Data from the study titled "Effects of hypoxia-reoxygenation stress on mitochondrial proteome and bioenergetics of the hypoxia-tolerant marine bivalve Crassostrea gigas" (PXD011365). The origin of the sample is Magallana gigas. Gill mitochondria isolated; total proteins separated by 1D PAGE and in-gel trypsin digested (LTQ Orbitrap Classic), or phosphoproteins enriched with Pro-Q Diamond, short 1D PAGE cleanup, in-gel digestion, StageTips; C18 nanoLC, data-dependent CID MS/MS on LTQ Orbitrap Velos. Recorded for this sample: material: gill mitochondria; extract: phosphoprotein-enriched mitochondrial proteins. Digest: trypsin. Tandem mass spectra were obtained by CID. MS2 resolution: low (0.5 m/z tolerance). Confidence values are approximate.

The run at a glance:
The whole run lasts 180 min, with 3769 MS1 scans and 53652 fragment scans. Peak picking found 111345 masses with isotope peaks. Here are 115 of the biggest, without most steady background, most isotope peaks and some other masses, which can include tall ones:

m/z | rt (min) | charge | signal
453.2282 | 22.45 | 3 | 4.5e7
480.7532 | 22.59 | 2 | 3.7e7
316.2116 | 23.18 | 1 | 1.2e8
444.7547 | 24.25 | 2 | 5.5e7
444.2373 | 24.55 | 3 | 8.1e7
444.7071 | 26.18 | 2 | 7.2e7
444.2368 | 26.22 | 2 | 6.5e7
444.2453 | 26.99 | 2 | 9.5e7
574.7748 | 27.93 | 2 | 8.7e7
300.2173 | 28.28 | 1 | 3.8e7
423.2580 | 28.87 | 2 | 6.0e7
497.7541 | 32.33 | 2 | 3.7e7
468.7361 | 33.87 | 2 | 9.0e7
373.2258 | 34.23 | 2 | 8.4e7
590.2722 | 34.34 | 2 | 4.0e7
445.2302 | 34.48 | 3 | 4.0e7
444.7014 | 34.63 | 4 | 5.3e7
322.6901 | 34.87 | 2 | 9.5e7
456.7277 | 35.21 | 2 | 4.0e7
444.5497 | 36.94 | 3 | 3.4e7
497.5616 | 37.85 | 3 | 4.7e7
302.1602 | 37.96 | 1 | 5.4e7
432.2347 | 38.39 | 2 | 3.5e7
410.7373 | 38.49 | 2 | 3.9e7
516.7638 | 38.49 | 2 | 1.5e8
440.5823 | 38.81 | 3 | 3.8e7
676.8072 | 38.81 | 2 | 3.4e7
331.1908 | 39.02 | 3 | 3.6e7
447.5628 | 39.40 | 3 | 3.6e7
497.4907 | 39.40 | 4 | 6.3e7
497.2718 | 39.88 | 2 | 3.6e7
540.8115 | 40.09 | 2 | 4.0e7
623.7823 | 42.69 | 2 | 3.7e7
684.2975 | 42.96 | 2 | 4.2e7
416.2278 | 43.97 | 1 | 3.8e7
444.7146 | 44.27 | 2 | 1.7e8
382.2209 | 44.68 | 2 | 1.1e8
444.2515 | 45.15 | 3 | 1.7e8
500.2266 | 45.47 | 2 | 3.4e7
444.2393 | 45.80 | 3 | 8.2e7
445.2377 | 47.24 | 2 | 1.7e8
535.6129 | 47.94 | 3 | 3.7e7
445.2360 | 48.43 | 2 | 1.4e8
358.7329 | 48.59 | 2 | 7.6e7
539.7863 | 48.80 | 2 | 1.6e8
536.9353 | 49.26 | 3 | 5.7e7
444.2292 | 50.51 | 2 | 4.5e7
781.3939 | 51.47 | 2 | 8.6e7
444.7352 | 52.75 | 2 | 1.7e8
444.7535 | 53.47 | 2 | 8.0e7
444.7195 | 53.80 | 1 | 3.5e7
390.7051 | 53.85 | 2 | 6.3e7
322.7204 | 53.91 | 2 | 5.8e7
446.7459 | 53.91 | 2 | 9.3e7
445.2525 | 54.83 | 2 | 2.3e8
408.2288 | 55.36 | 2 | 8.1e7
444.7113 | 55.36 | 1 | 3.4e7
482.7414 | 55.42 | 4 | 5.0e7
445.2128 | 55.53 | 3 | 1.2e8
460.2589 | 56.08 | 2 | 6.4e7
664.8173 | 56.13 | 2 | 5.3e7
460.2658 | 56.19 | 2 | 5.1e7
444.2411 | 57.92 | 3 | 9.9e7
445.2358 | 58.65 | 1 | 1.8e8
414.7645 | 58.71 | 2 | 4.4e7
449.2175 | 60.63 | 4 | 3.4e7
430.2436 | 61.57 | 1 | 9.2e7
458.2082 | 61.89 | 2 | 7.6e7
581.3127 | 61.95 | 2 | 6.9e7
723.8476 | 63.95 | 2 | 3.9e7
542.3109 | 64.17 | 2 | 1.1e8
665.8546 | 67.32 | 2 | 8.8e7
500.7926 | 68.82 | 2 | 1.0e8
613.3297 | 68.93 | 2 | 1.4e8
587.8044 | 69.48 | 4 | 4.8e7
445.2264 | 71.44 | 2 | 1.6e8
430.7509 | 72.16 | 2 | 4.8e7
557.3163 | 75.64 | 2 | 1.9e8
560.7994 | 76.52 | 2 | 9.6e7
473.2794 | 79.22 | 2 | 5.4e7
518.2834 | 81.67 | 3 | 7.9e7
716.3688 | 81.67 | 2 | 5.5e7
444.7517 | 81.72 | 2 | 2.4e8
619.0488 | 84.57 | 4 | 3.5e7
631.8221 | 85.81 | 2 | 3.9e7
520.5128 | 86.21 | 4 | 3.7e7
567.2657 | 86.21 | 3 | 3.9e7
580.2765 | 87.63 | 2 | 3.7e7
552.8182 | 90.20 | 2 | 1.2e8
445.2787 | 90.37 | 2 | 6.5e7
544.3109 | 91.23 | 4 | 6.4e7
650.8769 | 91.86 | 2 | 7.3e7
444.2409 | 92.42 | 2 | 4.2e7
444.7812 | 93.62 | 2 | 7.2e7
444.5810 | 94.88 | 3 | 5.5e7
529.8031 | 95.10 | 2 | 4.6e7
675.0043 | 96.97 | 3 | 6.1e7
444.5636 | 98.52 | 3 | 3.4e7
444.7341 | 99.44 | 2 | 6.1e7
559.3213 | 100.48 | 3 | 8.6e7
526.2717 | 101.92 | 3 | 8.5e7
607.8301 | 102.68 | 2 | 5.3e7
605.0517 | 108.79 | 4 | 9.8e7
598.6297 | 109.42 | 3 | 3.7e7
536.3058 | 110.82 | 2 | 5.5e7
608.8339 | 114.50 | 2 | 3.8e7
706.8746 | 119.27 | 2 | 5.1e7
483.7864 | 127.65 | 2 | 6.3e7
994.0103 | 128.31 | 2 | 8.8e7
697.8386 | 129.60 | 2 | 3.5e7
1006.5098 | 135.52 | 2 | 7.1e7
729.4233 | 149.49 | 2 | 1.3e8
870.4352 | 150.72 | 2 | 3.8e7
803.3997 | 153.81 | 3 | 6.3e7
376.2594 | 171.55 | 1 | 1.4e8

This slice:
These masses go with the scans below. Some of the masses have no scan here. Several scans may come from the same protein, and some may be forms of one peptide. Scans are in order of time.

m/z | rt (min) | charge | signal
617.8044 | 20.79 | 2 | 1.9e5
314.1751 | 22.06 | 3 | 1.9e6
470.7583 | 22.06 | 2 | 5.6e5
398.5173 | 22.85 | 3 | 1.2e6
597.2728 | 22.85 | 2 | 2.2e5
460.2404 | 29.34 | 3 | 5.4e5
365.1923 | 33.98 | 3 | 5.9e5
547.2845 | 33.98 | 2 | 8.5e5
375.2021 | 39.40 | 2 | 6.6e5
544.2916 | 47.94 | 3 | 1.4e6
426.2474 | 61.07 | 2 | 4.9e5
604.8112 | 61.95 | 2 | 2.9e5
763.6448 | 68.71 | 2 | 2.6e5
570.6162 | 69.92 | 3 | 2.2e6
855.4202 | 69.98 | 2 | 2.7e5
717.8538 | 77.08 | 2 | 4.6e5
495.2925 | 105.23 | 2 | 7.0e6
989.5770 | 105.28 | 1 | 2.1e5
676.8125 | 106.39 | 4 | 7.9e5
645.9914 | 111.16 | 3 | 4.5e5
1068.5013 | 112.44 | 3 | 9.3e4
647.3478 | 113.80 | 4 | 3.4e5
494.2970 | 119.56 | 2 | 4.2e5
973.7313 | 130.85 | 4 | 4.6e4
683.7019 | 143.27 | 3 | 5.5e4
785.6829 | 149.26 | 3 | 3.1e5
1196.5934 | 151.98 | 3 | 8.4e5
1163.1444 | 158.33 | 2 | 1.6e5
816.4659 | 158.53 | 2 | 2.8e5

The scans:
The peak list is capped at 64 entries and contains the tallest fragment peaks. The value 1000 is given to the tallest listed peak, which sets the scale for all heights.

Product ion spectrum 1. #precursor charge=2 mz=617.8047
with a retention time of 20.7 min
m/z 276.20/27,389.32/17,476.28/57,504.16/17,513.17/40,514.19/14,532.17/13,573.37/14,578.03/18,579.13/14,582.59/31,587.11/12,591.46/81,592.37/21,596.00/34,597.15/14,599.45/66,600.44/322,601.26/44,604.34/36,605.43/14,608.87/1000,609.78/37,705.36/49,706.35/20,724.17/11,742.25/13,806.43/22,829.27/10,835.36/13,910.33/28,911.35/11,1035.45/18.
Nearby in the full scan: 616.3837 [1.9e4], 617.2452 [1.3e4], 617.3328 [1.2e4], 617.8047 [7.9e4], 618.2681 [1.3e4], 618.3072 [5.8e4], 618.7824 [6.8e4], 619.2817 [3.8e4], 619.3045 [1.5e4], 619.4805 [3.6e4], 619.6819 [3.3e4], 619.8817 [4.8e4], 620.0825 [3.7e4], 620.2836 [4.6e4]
ID: QADNTTQSLTR (prob. 0.99)
Source protein: phosphatidylinositol 3-kinase (A0A8W8JNH5, Magallana gigas)
Annotation:
y2+: 276.20
y4+: 476.28
b5-NH3+: 513.17
b5-NH3+ isotope: 514.19
y5+: 604.34
y5+ isotope: 605.43
p-H2O++: 608.87
y6+: 705.36
y6+ isotope: 706.35
y7+: 806.43

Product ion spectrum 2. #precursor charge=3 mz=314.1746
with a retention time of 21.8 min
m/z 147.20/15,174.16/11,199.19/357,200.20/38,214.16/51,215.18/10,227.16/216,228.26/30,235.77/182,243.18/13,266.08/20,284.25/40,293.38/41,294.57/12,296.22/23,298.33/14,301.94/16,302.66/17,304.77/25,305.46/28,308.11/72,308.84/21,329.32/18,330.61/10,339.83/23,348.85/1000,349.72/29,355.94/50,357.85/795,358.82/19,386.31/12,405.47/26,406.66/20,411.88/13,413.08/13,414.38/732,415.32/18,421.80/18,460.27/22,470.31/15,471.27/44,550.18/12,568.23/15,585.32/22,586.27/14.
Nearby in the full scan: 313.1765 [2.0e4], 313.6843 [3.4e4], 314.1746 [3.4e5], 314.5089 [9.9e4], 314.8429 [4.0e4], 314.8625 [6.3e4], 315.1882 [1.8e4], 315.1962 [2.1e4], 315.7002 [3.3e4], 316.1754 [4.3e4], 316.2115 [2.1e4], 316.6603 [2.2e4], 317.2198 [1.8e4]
ID: LIEDSVHK (prob. 0.99)
Source protein: a variant or close relative of Isocitrate dehydrogenase [NAD] subunit, mitochondrial (CGI_10026892, K1QVI0, Magallana gigas)
Annotation:
a2+: 199.19
b2+: 227.16
y4++: 235.77
y5++: 293.38
y6-H2O++: 348.85
y6++: 357.85
y7++: 414.38
b4+: 471.27
y5+: 585.32

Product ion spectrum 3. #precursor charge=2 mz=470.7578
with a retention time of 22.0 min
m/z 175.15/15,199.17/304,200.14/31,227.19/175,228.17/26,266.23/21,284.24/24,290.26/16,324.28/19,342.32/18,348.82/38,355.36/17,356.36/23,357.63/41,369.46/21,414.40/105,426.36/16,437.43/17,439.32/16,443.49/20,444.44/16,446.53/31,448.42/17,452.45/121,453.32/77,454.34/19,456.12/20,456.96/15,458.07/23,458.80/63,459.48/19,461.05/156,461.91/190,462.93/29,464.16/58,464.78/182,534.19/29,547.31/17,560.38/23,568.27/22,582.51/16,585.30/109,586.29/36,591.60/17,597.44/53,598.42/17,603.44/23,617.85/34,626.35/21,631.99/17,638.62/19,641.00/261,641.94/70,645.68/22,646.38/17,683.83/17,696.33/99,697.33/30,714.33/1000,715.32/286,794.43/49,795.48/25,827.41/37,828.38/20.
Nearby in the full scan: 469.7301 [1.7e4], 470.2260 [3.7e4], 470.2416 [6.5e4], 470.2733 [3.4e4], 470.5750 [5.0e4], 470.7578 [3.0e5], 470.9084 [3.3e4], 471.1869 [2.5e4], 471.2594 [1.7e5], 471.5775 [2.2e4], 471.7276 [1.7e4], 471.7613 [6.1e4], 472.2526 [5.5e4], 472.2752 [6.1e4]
Same neutral mass as scan 2, in a different charge state and at about the same time. The peaks in common include that scan's b2+, y5+, y6++ and y7++.
ID: LIEDSVHK (prob. 0.98)
Source protein: a variant or close relative of Isocitrate dehydrogenase [NAD] subunit, mitochondrial (CGI_10026892, K1QVI0, Magallana gigas)
Annotation:
a2+: 199.17
b2+: 227.19
y2-H2O+: 266.23
y2+: 284.24
b3+: 356.36
y6++: 357.63
y7++: 414.40
p-H2O++: 461.91
y5-NH3+: 568.27
y5+: 585.30
y5+ isotope: 586.29
y6-H2O+: 696.33
y6+: 714.33
y6+ isotope: 715.32
b7+: 794.43
b7+ isotope: 795.48
y7+: 827.41
y7+ isotope: 828.38

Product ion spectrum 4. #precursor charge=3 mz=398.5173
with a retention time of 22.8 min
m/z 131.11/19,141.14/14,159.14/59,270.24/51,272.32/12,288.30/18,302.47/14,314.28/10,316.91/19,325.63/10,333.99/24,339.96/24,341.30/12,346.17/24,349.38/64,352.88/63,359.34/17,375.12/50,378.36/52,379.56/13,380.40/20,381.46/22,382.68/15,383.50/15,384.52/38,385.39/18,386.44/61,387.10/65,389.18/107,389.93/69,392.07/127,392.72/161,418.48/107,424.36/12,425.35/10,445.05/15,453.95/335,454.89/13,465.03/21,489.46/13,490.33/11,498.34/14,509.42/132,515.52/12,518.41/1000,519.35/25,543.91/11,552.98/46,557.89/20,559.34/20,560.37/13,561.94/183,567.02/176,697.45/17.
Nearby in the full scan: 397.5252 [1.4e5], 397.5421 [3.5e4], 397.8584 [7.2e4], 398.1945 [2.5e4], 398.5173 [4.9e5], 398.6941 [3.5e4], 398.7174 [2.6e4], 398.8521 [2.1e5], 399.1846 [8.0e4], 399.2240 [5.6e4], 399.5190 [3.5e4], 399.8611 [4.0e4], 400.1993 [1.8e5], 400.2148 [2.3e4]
ID: ASEAMTFHGSR (prob. 0.99)
Source protein: Transmembrane protein 256-like protein (A0A8W8IG60, Magallana gigas)
Annotation:
b2+: 159.14
b3-H2O+: 270.24
y6++: 352.88
p-H2O+++: 392.72
y7++: 418.48
y8++: 453.95
y9-H2O++: 509.42
y9++: 518.41
y10++: 561.94

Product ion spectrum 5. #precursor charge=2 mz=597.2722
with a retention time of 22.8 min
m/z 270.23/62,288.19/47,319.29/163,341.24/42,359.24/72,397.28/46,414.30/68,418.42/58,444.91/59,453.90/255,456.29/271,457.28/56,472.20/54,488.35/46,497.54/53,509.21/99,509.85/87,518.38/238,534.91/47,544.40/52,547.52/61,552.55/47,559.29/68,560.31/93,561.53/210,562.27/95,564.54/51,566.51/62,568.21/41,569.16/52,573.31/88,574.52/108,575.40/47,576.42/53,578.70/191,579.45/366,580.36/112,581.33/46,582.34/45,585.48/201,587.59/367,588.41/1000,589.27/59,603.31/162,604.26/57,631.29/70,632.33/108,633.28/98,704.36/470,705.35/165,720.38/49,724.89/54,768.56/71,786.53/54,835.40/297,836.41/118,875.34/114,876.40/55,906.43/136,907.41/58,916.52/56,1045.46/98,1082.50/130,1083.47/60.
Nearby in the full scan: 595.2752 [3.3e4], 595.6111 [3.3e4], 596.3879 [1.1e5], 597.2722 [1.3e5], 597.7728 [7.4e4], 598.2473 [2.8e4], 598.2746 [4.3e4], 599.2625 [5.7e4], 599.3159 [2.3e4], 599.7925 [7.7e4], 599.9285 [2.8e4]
ID: ASEAMTFHGSR (prob. 0.99)
Source protein: Transmembrane protein 256-like protein (A0A8W8IG60, Magallana gigas)
Annotation:
b3-H2O+: 270.23
b3+: 288.19
y3+: 319.29
b4-H2O+: 341.24
b4+: 359.24
y8++: 453.90
y4+: 456.29
y4+ isotope: 457.28
b5-H2O+: 472.20
y9-H2O++: 509.21
y9++: 518.38
b6-H2O+: 573.31
p-H2O++: 588.41
y5+: 603.31
y5+ isotope: 604.26
y6+: 704.36
y6+ isotope: 705.35
b7-H2O+: 720.38
y7+: 835.40
y7+ isotope: 836.41
b8+: 875.34
b8+ isotope: 876.40
y8+: 906.43
y8+ isotope: 907.41

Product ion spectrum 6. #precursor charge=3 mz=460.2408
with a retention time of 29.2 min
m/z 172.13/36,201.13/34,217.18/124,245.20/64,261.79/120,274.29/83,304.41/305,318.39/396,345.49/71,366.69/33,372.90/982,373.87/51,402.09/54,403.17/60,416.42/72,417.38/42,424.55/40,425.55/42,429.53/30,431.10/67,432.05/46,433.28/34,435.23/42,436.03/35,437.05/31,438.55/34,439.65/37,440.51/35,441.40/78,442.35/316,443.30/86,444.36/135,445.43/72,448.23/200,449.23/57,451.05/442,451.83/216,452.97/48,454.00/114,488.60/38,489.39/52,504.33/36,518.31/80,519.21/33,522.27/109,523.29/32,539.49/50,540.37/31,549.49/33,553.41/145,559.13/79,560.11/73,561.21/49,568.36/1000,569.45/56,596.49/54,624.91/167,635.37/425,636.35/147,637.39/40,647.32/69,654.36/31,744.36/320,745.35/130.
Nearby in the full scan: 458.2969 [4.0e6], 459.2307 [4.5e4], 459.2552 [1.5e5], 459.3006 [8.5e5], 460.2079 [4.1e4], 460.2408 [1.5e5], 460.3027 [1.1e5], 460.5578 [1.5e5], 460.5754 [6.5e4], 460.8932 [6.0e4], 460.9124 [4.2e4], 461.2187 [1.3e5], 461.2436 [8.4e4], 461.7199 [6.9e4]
ID: HREVIPEDEVR (prob. 0.99)
Source protein: Tryptophan--tRNA ligase, mitochondrial (A0A8W8JIA4, Magallana gigas)
Annotation:
b4++: 261.79
y2+: 274.29
b5++: 318.39
b6++: 366.69
y6++: 372.90
y3+: 403.17
y4+: 518.31
y4+ isotope: 519.21
b4+: 522.27
b4+ isotope: 523.29
b9++: 553.41
b5+: 635.37
b5+ isotope: 636.35
y5+: 647.32
y6+: 744.36
y6+ isotope: 745.35

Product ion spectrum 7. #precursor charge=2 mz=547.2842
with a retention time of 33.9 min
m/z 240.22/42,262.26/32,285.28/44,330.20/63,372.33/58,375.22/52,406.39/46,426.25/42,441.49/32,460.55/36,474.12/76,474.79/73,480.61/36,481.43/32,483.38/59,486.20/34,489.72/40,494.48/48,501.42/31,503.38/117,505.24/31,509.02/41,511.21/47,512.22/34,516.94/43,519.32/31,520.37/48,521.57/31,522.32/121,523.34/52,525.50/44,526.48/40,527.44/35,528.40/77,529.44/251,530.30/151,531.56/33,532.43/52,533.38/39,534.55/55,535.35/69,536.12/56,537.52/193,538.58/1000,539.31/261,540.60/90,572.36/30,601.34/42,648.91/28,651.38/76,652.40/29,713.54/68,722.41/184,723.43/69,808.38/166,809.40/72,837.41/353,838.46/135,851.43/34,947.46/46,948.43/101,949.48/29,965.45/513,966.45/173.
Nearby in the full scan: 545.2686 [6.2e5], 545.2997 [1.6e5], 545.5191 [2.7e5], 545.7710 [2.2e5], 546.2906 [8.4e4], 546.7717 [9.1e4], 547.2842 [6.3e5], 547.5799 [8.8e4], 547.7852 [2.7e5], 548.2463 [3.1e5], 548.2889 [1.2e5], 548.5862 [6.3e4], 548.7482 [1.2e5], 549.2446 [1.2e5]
ID: KQDAEFLSR (prob. 0.99)
Source protein: 39S ribosomal protein L1, mitochondrial (A0A8W8MFF3, Magallana gigas)
Annotation:
b2-NH3+: 240.22
y2+: 262.26
b3+: 372.33
y3+: 375.22
b4-NH3+: 426.25
y4+: 522.32
y4+ isotope: 523.34
p-H2O++: 538.58
b5+: 572.36
y5+: 651.38
y5+ isotope: 652.40
y6+: 722.41
y6+ isotope: 723.43
y7+: 837.41
y7+ isotope: 838.46
y8-H2O+: 947.46
y8-NH3+: 948.43
y8-NH3+ isotope: 949.48
y8+: 965.45
y8+ isotope: 966.45

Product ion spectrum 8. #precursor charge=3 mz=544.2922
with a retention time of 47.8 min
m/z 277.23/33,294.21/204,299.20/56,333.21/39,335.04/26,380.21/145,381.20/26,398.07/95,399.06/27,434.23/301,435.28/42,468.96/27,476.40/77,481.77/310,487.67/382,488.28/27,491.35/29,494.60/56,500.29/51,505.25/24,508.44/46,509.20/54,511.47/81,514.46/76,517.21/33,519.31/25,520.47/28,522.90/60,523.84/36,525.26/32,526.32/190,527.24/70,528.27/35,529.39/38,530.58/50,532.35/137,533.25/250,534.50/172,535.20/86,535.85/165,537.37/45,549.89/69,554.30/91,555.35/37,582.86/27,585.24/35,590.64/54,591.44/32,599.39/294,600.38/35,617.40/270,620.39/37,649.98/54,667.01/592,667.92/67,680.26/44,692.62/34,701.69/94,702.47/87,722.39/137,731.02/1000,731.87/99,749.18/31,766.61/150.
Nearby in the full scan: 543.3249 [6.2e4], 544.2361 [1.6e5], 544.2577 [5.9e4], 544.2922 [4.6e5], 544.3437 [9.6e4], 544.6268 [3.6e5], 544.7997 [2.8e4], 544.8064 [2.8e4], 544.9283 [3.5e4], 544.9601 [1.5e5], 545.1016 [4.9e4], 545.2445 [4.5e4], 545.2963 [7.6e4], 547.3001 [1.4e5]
ID: VAQVRPGENFVTSAR (prob. 0.99)
Source protein: 39S ribosomal protein L1, mitochondrial (A0A8W8MFF3, Magallana gigas)
Annotation:
b3+: 299.20
y3+: 333.21
b4-H2O+: 380.21
b4+ or y7++: 398.07
y4+: 434.23
y4+ isotope: 435.28
y9-H2O++ or y13-H2O+++: 481.77
y13+++: 487.67
y14+++: 511.47
a5+: 526.32
y5+: 533.25
b5+: 554.30
b5+ isotope: 555.35
b11++: 599.39
y11++: 617.40
y12++: 667.01
y6+: 680.26
y13++: 731.02
y14++: 766.61

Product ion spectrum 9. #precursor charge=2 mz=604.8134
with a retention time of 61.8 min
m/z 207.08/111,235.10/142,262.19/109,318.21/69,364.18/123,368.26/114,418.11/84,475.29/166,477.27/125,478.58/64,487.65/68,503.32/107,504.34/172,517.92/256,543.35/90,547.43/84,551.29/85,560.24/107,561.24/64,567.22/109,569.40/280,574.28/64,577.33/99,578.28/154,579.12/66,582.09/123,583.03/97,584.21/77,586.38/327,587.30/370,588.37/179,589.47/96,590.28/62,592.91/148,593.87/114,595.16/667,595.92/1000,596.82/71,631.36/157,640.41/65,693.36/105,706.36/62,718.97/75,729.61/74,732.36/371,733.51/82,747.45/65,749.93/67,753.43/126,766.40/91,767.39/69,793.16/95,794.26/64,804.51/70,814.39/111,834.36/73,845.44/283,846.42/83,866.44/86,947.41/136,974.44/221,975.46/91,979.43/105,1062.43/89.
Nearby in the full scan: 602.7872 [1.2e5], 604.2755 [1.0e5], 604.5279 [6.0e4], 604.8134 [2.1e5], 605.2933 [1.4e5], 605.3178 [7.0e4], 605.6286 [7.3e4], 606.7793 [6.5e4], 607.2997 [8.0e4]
ID: AYELTQQLDK (prob. 0.99)
Source protein: 26S proteasome non-ATPase regulatory subunit 3 (CGI_10019059, K1R4I2, Magallana gigas)
Annotation:
a2+: 207.08
b2+: 235.10
y2+: 262.19
b3+: 364.18
b4+: 477.27
y4+: 503.32
b5-H2O+: 560.24
y9++: 569.40
b5+: 578.28
b5+ isotope: 579.12
p-H2O++: 595.92
y5+: 631.36
b6+: 706.36
y6+: 732.36
y6+ isotope: 733.51
b7+: 834.36
y7+: 845.44
y7+ isotope: 846.42
b8+: 947.41
y8+: 974.44
y8+ isotope: 975.46
b9+: 1062.43

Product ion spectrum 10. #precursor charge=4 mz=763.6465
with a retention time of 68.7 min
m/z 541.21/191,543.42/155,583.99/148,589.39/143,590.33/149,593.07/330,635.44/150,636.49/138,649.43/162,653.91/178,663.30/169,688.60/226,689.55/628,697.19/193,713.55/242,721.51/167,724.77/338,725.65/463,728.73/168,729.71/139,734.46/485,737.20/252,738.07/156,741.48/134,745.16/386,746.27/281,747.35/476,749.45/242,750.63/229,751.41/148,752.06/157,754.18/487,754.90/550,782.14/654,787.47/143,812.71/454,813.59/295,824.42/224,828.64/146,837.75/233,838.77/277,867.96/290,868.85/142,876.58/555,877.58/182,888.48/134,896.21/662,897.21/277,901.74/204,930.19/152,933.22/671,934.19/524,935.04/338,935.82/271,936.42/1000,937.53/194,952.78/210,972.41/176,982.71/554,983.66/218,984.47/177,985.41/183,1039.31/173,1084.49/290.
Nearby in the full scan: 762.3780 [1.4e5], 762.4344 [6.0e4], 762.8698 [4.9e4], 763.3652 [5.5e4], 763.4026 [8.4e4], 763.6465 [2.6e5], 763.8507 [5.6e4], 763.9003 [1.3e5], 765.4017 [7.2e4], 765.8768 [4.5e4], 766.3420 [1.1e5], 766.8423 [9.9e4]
ID: KIYQNIQDGSLDLNAAESGVQHKPATPR as its M+1 isotope (prob. 0.85)
Source protein: Ras-related protein Rab-14 (CGI_10018074, K1QC78, Magallana gigas)
Annotation:
y5+: 541.21
y13++: 689.55
y14++: 724.77
b13++: 745.16
y15++: 782.14
b15++ or b23+++: 837.75
y16++: 838.77
b7+: 888.48
y17++: 896.21
y18++: 952.78

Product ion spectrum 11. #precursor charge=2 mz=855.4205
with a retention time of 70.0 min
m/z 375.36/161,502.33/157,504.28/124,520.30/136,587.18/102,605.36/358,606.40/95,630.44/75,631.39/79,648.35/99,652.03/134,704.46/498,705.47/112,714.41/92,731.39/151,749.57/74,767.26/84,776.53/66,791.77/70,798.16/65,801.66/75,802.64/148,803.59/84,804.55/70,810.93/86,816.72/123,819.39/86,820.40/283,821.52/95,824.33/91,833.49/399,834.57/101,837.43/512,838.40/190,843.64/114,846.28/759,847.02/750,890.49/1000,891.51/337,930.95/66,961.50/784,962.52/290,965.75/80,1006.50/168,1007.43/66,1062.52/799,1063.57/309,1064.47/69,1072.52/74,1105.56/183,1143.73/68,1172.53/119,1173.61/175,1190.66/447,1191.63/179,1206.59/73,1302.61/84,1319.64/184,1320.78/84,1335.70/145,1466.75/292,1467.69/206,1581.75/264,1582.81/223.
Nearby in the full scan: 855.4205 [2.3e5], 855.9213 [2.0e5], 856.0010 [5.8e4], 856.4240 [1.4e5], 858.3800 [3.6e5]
ID: KDFEQTAGEVTETVR (prob. 0.99)
Source protein: Transmembrane protein 256-like protein (A0A8W8IG60, Magallana gigas)
Annotation:
y3+: 375.36
b4-H2O+: 502.33
y4+: 504.28
b4+: 520.30
y5+: 605.36
y5+ isotope: 606.40
b5-H2O+: 630.44
b5-NH3+: 631.39
b5+: 648.35
y6+: 704.46
y6+ isotope: 705.47
b6-H2O+: 731.39
b6+: 749.57
b7+: 820.40
b7+ isotope: 821.52
y7+: 833.49
y7+ isotope: 834.57
p-H2O++: 846.28
y8+: 890.49
y8+ isotope: 891.51
y9+: 961.50
y9+ isotope: 962.52
b9+: 1006.50
b9+ isotope: 1007.43
y10+: 1062.52
y10+ isotope: 1063.57
b10+: 1105.56
y11-H2O+: 1172.53
y11-NH3+: 1173.61
y11+: 1190.66
y11+ isotope: 1191.63
b11+: 1206.59
y12-NH3+: 1302.61
y12+: 1319.64
y12+ isotope: 1320.78
b12+: 1335.70
y13+: 1466.75
y13+ isotope: 1467.69
y14+: 1581.75
y14+ isotope: 1582.81

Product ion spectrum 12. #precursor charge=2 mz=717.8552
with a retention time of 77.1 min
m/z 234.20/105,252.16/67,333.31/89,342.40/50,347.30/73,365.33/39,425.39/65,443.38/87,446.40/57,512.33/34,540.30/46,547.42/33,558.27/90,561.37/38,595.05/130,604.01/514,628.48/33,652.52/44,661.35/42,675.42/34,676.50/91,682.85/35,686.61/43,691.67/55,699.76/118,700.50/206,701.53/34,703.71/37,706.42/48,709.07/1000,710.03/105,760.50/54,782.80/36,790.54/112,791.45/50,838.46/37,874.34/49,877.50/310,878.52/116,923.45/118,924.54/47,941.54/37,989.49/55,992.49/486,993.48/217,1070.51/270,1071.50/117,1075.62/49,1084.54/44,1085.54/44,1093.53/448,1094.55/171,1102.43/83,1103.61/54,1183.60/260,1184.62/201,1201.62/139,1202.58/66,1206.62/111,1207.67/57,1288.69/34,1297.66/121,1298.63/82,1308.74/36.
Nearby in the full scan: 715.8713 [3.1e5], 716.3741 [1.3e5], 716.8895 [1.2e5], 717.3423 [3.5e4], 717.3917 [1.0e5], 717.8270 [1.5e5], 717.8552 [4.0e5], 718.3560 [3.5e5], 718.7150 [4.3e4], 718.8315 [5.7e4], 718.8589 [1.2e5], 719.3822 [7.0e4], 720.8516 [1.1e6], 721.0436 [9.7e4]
ID: IDLTDSNDDIVSK (prob. 0.90)
Source protein: Tryptophan--tRNA ligase, mitochondrial (A0A8W8JIA4, Magallana gigas)
Annotation:
y2+: 234.20
y3+: 333.31
b3+: 342.40
b4-H2O+: 425.39
b4+: 443.38
y4+: 446.40
b5-H2O+: 540.30
y10++: 547.42
b5+: 558.27
y5+: 561.37
y11-H2O++: 595.05
y11++: 604.01
y12++: 661.35
y6+: 676.50
p-H2O++: 709.07
y7+: 790.54
y7+ isotope: 791.45
b8+: 874.34
y8+: 877.50
y8+ isotope: 878.52
b9+: 989.49
y9+: 992.49
y9+ isotope: 993.48
y10-H2O+: 1075.62
b10-H2O+: 1084.54
b10-NH3+: 1085.54
y10+: 1093.53
y10+ isotope: 1094.55
b10+: 1102.43
b10+ isotope: 1103.61
b11-H2O+: 1183.60
b11+: 1201.62
b11+ isotope: 1202.58
y11+: 1206.62
y11+ isotope: 1207.67
b12+: 1288.69

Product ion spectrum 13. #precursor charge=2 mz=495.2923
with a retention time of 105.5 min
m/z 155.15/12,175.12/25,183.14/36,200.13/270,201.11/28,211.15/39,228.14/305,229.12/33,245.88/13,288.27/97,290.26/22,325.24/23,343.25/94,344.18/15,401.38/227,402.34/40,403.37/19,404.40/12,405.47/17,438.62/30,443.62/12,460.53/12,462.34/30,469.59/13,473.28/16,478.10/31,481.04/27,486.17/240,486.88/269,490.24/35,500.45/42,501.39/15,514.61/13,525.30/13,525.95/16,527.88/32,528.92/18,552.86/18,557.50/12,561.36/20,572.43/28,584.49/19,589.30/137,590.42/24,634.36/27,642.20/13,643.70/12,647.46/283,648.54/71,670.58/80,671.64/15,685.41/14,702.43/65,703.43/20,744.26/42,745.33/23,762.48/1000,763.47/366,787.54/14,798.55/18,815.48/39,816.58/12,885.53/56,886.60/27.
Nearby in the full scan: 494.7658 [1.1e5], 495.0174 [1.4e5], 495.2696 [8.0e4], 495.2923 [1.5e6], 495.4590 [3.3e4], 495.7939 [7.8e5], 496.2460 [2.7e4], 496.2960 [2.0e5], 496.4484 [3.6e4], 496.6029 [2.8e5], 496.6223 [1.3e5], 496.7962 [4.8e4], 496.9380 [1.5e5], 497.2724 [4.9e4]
ID: NLDFVIIR (prob. 0.99)
Source protein: Isocitrate dehydrogenase [NAD] subunit, mitochondrial (CGI_10026892, K1QVI0, Magallana gigas)
Annotation:
y1+: 175.12
a2+: 200.13
b2-NH3+: 211.15
b2+: 228.14
y2+: 288.27
b3-H2O+: 325.24
b3+: 343.25
y3+: 401.38
y3+ isotope: 402.34
a4+: 462.34
p-H2O++: 486.17
b4+: 490.24
y4+: 500.45
y4+ isotope: 501.39
a5+: 561.36
b5-NH3+: 572.43
b5+: 589.30
b5+ isotope: 590.42
y5+: 647.46
y5+ isotope: 648.54
b6+: 702.43
b6+ isotope: 703.43
y6+: 762.48
y6+ isotope: 763.47
b7+: 815.48
b7+ isotope: 816.58

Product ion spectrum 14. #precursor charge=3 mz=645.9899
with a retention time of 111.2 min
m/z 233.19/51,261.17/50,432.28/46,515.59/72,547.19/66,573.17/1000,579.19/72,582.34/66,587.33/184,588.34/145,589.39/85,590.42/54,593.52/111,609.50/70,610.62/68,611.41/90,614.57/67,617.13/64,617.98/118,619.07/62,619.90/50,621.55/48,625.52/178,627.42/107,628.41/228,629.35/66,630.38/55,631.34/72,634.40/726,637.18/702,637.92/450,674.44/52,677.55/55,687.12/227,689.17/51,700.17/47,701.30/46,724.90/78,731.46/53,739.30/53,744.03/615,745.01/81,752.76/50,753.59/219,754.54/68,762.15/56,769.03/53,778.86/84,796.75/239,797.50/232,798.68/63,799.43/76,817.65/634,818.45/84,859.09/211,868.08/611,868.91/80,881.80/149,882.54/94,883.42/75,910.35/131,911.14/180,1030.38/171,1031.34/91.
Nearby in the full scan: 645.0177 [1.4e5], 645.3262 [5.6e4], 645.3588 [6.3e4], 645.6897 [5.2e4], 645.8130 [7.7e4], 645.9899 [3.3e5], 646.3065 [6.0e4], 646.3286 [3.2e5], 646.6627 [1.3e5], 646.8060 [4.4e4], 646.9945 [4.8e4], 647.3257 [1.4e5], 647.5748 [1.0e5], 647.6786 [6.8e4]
ID: SNTFNVPGVEEHAFFLK (prob. 0.80)
Source protein: NADH dehydrogenase (A0A8W8KDS5, Magallana gigas), if the peptide is right
Annotation:
b4-H2O+: 432.28
b5-NH3+: 547.19
y5+: 625.52
y11-H2O++: 628.41
y11++: 637.18
y12++: 687.12
y13++: 744.03
y14++: 817.65
y15-H2O++: 859.09
y15++: 868.08

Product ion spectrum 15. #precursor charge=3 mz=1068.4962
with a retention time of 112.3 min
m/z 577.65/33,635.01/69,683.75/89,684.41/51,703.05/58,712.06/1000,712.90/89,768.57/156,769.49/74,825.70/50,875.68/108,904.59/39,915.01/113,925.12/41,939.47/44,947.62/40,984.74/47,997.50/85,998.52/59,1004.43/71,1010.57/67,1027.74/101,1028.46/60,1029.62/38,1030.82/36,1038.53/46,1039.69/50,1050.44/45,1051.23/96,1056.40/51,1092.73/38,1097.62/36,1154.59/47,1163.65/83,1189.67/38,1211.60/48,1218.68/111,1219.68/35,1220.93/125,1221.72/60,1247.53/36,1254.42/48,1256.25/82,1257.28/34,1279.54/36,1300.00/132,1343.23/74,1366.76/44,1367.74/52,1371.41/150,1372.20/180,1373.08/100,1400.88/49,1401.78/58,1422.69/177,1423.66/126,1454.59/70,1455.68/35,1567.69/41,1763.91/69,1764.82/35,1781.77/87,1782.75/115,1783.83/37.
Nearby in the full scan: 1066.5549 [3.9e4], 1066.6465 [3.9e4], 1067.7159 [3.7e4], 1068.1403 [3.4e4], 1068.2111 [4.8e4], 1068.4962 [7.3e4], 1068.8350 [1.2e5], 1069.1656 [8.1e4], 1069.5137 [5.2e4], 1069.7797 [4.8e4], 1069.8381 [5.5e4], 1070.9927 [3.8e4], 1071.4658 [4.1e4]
ID: SSTQDSSADSC[+57.0215]QTVTLIPGDGVGPELMHSVK (prob. 0.90)
Source protein: Isocitrate dehydrogenase [NAD] subunit, mitochondrial (CGI_10026892, K1QVI0, Magallana gigas)
Annotation:
y12++: 635.01
y14++: 712.06
y15++: 768.57
y17++: 875.68
y18++: 925.12
y9+: 997.50
y9+ isotope: 998.52
y23++: 1220.93
b12+: 1254.42
y24++: 1256.25
y25++: 1300.00
y26++: 1343.23
b27++: 1367.74
y27++: 1400.88
y14+: 1422.69
y14+ isotope: 1423.66
b14+: 1454.59
b14+ isotope: 1455.68
b17+: 1781.77
b17+ isotope: 1782.75

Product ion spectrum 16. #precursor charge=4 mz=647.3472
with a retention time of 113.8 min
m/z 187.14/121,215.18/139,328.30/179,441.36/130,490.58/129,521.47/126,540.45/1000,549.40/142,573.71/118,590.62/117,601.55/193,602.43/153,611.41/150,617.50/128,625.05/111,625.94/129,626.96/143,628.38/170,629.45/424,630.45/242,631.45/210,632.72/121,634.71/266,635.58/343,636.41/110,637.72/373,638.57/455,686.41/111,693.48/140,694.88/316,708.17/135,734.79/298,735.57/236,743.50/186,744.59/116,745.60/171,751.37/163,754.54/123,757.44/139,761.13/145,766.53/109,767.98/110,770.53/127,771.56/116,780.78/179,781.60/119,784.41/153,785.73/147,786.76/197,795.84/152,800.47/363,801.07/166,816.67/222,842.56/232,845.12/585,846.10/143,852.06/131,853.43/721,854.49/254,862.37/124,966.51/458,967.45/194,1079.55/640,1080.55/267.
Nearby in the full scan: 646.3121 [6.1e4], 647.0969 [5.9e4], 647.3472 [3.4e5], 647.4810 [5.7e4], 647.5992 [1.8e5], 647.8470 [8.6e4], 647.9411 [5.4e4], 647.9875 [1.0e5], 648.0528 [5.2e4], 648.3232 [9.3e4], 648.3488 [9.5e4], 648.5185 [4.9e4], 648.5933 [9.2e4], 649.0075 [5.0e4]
ID: none found

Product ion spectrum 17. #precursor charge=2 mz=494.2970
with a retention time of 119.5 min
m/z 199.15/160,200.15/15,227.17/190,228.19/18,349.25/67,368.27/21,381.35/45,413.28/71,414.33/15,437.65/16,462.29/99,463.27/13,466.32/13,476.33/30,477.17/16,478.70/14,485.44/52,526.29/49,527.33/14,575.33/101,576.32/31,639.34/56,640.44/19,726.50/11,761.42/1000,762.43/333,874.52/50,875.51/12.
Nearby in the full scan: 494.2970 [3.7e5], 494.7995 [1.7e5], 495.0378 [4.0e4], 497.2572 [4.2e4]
ID: ILWLLSDK (prob. 0.98)
Source protein: Tryptophan--tRNA ligase, mitochondrial (A0A8W8JIA4, Magallana gigas)
Annotation:
a2+: 199.15
b2+: 227.17
y3+: 349.25
y6++: 381.35
b3+: 413.28
b3+ isotope: 414.33
y4+: 462.29
y4+ isotope: 463.27
p-H2O++: 485.44
b4+: 526.29
b4+ isotope: 527.33
y5+: 575.33
y5+ isotope: 576.32
b5+: 639.34
b5+ isotope: 640.44
b6+: 726.50
y6+: 761.42
y6+ isotope: 762.43
y7+: 874.52
y7+ isotope: 875.51

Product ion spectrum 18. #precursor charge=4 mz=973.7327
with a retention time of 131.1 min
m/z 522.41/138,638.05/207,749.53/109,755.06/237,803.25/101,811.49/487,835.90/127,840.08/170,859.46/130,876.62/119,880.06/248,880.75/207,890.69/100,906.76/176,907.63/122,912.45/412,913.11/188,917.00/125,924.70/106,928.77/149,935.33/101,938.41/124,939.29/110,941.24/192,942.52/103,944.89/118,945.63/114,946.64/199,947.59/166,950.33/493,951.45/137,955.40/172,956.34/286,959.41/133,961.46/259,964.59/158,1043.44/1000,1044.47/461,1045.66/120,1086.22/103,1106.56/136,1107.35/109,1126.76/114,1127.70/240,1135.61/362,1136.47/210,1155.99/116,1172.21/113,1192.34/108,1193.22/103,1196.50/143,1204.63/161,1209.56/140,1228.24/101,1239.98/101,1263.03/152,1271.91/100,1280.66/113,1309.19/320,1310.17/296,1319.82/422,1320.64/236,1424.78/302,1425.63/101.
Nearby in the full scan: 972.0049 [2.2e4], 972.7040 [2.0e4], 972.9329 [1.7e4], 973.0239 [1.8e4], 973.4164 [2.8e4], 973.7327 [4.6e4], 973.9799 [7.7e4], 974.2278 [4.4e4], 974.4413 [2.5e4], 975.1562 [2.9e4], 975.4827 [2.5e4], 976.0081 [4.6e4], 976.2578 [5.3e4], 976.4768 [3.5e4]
ID: NLHVIGDPTNNVYALGDC[+57.0215]ADIRDNPLPC[+57.0215]IAQVAER as its M+1 isotope (prob. 0.95)
Source protein: NADH dehydrogenase (A0A8W8KDS5, Magallana gigas)
Annotation:
y9++ or b10-H2O++: 522.41
b12++: 638.05
b7+: 749.53
b14++: 755.06
b15++: 811.49
b16++: 840.08
y15++: 876.62
b25+++: 912.45
y8+: 946.64
b26+++: 950.33
y9+: 1043.44
y9+ isotope: 1044.47
y20++: 1135.61
y21++: 1192.34
y23++: 1309.19
b24++: 1319.82
b26++: 1424.78

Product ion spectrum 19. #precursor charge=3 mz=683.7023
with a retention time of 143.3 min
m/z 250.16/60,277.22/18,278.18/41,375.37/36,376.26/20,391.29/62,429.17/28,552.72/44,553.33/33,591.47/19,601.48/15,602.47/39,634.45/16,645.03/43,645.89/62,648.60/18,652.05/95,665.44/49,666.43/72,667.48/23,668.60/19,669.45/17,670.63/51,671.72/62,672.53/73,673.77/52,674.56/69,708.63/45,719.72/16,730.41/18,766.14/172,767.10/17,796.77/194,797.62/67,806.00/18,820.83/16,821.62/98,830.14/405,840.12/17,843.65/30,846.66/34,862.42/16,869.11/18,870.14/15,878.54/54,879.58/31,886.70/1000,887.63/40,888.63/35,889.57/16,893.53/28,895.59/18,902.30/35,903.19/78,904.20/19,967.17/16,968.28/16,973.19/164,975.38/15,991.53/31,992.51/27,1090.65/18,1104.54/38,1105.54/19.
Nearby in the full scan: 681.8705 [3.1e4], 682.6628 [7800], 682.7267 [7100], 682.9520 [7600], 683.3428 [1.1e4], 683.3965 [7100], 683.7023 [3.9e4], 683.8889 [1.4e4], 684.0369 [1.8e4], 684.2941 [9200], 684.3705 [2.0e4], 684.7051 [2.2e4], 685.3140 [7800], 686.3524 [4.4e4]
ID: NYLQDLVVPVLDEKFEK (prob. 0.99)
Source protein: FBA domain-containing protein (A0A8W8M235, Magallana gigas)
Annotation:
a2+: 250.16
b2+: 278.18
b3+: 391.29
y9++: 552.72
y10++: 602.47
y11++: 652.05
y12++: 708.63
y13++: 766.14
y14++: 830.14
y15++: 886.70
y9+: 1104.54
y9+ isotope: 1105.54

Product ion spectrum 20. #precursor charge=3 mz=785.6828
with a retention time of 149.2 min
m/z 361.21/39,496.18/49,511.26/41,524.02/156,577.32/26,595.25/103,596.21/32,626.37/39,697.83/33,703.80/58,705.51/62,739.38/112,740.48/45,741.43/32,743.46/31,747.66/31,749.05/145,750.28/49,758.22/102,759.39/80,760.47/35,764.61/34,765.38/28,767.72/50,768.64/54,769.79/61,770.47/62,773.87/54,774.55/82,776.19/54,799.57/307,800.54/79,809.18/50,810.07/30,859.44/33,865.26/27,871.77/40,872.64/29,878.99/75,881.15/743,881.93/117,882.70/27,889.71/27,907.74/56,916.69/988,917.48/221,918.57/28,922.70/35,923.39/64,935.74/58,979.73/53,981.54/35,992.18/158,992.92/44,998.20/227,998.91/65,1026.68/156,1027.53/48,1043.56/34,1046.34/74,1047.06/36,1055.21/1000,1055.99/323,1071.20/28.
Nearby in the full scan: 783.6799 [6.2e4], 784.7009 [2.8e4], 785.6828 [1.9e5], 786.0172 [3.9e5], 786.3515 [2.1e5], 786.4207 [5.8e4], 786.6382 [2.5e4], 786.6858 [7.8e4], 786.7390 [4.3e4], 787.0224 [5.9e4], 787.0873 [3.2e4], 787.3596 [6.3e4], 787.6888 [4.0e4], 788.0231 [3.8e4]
ID: DMGGYAYTSDFTHAVIDNLQH (prob. 0.99)
Source protein: Isocitrate dehydrogenase [NAD] subunit, mitochondrial (CGI_10026892, K1QVI0, Magallana gigas)
Annotation:
b4+: 361.21
y4+: 511.26
b5+ or y9++: 524.02
b6+: 595.25
b6+ isotope: 596.21
y5+: 626.37
y6+: 739.38
y6+ isotope: 740.48
y13++: 749.05
b7+: 758.22
y14++: 799.57
y15++: 881.15
y16++: 916.69
y17++: 998.20
y18++: 1026.68
y19++: 1055.21

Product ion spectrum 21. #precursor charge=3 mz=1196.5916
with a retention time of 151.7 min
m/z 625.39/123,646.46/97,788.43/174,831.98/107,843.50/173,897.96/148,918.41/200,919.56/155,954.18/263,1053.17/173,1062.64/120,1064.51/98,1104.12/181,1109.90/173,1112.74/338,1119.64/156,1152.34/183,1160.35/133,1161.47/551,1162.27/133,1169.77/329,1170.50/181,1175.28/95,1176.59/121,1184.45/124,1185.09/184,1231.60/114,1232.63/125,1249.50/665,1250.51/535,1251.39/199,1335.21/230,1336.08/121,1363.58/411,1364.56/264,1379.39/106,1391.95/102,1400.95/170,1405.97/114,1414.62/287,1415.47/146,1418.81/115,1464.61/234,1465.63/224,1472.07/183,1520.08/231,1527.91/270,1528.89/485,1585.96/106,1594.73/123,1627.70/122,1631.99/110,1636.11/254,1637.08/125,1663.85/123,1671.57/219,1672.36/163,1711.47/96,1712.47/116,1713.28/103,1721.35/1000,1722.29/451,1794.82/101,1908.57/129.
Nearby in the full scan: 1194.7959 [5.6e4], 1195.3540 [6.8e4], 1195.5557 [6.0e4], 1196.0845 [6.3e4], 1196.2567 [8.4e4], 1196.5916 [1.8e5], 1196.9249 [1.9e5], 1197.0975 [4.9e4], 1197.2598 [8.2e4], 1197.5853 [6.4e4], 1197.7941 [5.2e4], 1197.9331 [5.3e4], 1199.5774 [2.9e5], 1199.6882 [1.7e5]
ID: DVFQAAGVPVKFEEIYLSETN[+0.9840]PSM[+15.9949]SANLDTAVK (prob. 0.65) / DVFQAAGVPVKFEEIYLSETNPSM[+15.9949]SAN[+0.9840]LDTAVK (prob. 0.05)
Too few site-determining ions to place the modification firmly.
Source protein: Isocitrate dehydrogenase [NAD] subunit, mitochondrial (CGI_10026892, K1QVI0, Magallana gigas), if the peptide is right
Annotation (best match):
y12++: 625.39
y6+: 646.46
b8+: 788.43
y17++ or b16++: 897.96
y9+: 918.41
b17++: 954.18
b19-H2O++: 1053.17
b20++: 1112.74
b21-H2O++ or b21-NH3++: 1161.47
b21++: 1169.77
a12+ or y12-H2O+: 1231.60
y12+: 1249.50
y12+ isotope: 1250.51
y13+: 1364.56
b25++: 1379.39
y25++: 1400.95
b26++: 1414.62
y14+: 1465.63
b29++: 1585.96
y15+: 1594.73
b30++: 1636.11
b32-H2O++: 1712.47
b32++: 1721.35
y17+: 1794.82

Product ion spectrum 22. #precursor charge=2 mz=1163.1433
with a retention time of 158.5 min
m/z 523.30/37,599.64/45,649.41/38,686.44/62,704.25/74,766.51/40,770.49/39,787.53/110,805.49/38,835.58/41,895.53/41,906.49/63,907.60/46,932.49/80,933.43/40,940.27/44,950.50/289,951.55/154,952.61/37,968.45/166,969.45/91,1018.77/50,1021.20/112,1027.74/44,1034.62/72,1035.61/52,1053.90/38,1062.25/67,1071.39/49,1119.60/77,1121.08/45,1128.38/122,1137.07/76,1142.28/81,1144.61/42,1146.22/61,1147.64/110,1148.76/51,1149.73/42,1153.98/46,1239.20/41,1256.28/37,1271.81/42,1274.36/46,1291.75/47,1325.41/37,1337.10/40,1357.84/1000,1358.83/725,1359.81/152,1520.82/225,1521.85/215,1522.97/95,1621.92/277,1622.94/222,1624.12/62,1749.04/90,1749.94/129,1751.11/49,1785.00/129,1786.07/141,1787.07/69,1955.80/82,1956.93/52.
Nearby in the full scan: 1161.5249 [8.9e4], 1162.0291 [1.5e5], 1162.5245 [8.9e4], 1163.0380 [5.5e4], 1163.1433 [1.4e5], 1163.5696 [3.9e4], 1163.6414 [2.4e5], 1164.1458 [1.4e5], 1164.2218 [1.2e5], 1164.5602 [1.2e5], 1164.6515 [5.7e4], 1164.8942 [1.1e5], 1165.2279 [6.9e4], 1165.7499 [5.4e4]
ID: SPSVGLYTYPILQAADILLYK (prob. 0.99)
Source protein: Tryptophan--tRNA ligase, mitochondrial (A0A8W8JIA4, Magallana gigas)
Annotation:
b6-H2O+: 523.30
y5+: 649.41
b7-H2O+: 686.44
b7+: 704.25
b8-H2O+: 787.53
b8+: 805.49
y7+: 835.58
y8+: 906.49
y8+ isotope: 907.60
b9-H2O+: 950.50
b9-H2O+ isotope: 951.55
b9+: 968.45
b9+ isotope: 969.45
y18++: 1027.74
y9+: 1034.62
y9+ isotope: 1035.61
y20++: 1119.60
y10+: 1147.64
y10+ isotope: 1148.76
b12+: 1291.75
y12+: 1357.84
y12+ isotope: 1358.83
y13+: 1520.82
y13+ isotope: 1521.85
y14+: 1621.92
y14+ isotope: 1622.94
y15+: 1785.00
y15+ isotope: 1786.07

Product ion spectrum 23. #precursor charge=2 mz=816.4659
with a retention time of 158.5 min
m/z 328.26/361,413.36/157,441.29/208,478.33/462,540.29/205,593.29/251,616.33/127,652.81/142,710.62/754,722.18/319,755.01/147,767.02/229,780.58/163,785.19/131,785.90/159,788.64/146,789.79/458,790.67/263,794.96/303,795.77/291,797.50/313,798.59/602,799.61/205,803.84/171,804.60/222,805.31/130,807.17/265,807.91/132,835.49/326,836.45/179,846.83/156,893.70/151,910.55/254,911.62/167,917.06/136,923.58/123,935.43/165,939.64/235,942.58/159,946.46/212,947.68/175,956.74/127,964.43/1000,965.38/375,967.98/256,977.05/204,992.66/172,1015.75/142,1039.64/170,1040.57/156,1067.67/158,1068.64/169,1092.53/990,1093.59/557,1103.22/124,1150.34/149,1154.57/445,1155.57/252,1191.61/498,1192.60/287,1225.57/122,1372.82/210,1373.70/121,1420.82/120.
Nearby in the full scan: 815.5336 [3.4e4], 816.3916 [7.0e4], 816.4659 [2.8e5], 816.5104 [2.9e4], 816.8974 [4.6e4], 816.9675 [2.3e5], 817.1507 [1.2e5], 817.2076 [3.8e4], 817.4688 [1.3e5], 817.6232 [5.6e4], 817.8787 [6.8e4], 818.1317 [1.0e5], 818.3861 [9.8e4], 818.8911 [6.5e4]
ID: VLDIVKEIEDAFIK (prob. 0.99)
Source protein: Endothelin-converting enzyme 1 (A0A8W8NTG4, Magallana gigas)
Annotation:
b3+: 328.26
b4+: 441.29
y4+: 478.33
b5+: 540.29
y5+: 593.29
y11++: 652.81
y12++: 710.62
y6+: 722.18
y13++: 767.02
b7+: 797.50
y7+: 835.49
y7+ isotope: 836.45
b8+: 910.55
b8+ isotope: 911.62
y8-H2O+: 946.46
y8+: 964.43
y8+ isotope: 965.38
b9+: 1039.64
y9+: 1092.53
y9+ isotope: 1093.59
b10+: 1154.57
b10+ isotope: 1155.57
y10+: 1191.61
y10+ isotope: 1192.60
b11+: 1225.57
b12+: 1372.82
b12+ isotope: 1373.70

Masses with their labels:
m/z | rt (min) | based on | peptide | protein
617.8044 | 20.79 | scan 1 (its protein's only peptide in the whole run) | QADNTTQSLTR | phosphatidylinositol 3-kinase (A0A8W8JNH5) (rests on one peptide)
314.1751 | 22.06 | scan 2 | LIEDSVHK | a variant or close relative of Isocitrate dehydrogenase [NAD] subunit, mitochondrial (K1QVI0)
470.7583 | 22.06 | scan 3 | LIEDSVHK | a variant or close relative of Isocitrate dehydrogenase [NAD] subunit, mitochondrial (K1QVI0)
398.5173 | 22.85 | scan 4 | ASEAMTFHGSR | Transmembrane protein 256-like protein (A0A8W8IG60)
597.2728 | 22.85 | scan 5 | ASEAMTFHGSR | Transmembrane protein 256-like protein (A0A8W8IG60)
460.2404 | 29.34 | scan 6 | HREVIPEDEVR | Tryptophan--tRNA ligase, mitochondrial (A0A8W8JIA4)
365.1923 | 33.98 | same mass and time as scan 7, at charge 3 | KQDAEFLSR | 39S ribosomal protein L1, mitochondrial (A0A8W8MFF3)
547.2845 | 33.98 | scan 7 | KQDAEFLSR | 39S ribosomal protein L1, mitochondrial (A0A8W8MFF3)
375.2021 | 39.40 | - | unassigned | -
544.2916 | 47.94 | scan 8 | VAQVRPGENFVTSAR | 39S ribosomal protein L1, mitochondrial (A0A8W8MFF3)
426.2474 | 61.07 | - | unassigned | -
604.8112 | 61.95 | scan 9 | AYELTQQLDK | 26S proteasome non-ATPase regulatory subunit 3 (K1R4I2)
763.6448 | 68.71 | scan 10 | KIYQNIQDGSLDLNAAESGVQHKPATPR as its M+1 isotope | Ras-related protein Rab-14 (K1QC78)
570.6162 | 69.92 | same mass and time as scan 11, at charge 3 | KDFEQTAGEVTETVR | Transmembrane protein 256-like protein (A0A8W8IG60)
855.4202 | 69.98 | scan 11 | KDFEQTAGEVTETVR | Transmembrane protein 256-like protein (A0A8W8IG60)
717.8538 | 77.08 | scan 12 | IDLTDSNDDIVSK | Tryptophan--tRNA ligase, mitochondrial (A0A8W8JIA4)
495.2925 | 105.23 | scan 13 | NLDFVIIR | Isocitrate dehydrogenase [NAD] subunit, mitochondrial (K1QVI0)
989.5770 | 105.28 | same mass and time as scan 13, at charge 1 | NLDFVIIR | Isocitrate dehydrogenase [NAD] subunit, mitochondrial (K1QVI0)
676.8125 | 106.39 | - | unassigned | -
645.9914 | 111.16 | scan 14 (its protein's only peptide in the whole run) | SNTFNVPGVEEHAFFLK (uncertain) | NADH dehydrogenase (A0A8W8KDS5), if the peptide is right (rests on one peptide)
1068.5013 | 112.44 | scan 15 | SSTQDSSADSC[+57.0215]QTVTLIPGDGVGPELMHSVK | Isocitrate dehydrogenase [NAD] subunit, mitochondrial (K1QVI0)
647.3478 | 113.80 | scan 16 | unassigned | -
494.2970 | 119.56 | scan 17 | ILWLLSDK | Tryptophan--tRNA ligase, mitochondrial (A0A8W8JIA4)
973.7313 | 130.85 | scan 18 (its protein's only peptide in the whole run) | NLHVIGDPTNNVYALGDC[+57.0215]ADIRDNPLPC[+57.0215]IAQVAER as its M+1 isotope | NADH dehydrogenase (A0A8W8KDS5) (rests on one peptide)
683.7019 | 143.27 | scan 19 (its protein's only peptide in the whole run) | NYLQDLVVPVLDEKFEK | FBA domain-containing protein (A0A8W8M235) (rests on one peptide)
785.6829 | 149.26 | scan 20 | DMGGYAYTSDFTHAVIDNLQH | Isocitrate dehydrogenase [NAD] subunit, mitochondrial (K1QVI0)
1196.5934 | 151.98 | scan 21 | DVFQAAGVPVKFEEIYLSETN[+0.9840]PSM[+15.9949]SANLDTAVK (uncertain) | Isocitrate dehydrogenase [NAD] subunit, mitochondrial (K1QVI0), if the peptide is right
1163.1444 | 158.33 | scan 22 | SPSVGLYTYPILQAADILLYK | Tryptophan--tRNA ligase, mitochondrial (A0A8W8JIA4)
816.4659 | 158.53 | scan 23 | VLDIVKEIEDAFIK | Endothelin-converting enzyme 1 (A0A8W8NTG4)

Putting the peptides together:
- Scans 2, 3, 13, 15 and 20: 4 peptides of Isocitrate dehydrogenase [NAD] subunit, mitochondrial (CGI_10026892, K1QVI0, Magallana gigas) or of its close relatives. Scan 21 may belong here too.
- Scans 4, 5 and 11: 2 peptides of Transmembrane protein 256-like protein (A0A8W8IG60, Magallana gigas). These scans cover residues 24-38 and 41-51 of its 161 residues.
- Scans 6, 12, 17 and 22: 4 peptides of Tryptophan--tRNA ligase, mitochondrial (A0A8W8JIA4, Magallana gigas). These scans cover residues 32-42, 156-176, 242-254 and 325-332 of its 364 residues.
- Scans 7 and 8: 2 peptides of 39S ribosomal protein L1, mitochondrial (A0A8W8MFF3, Magallana gigas). These scans cover residues 64-72 and 285-299 of its 351 residues.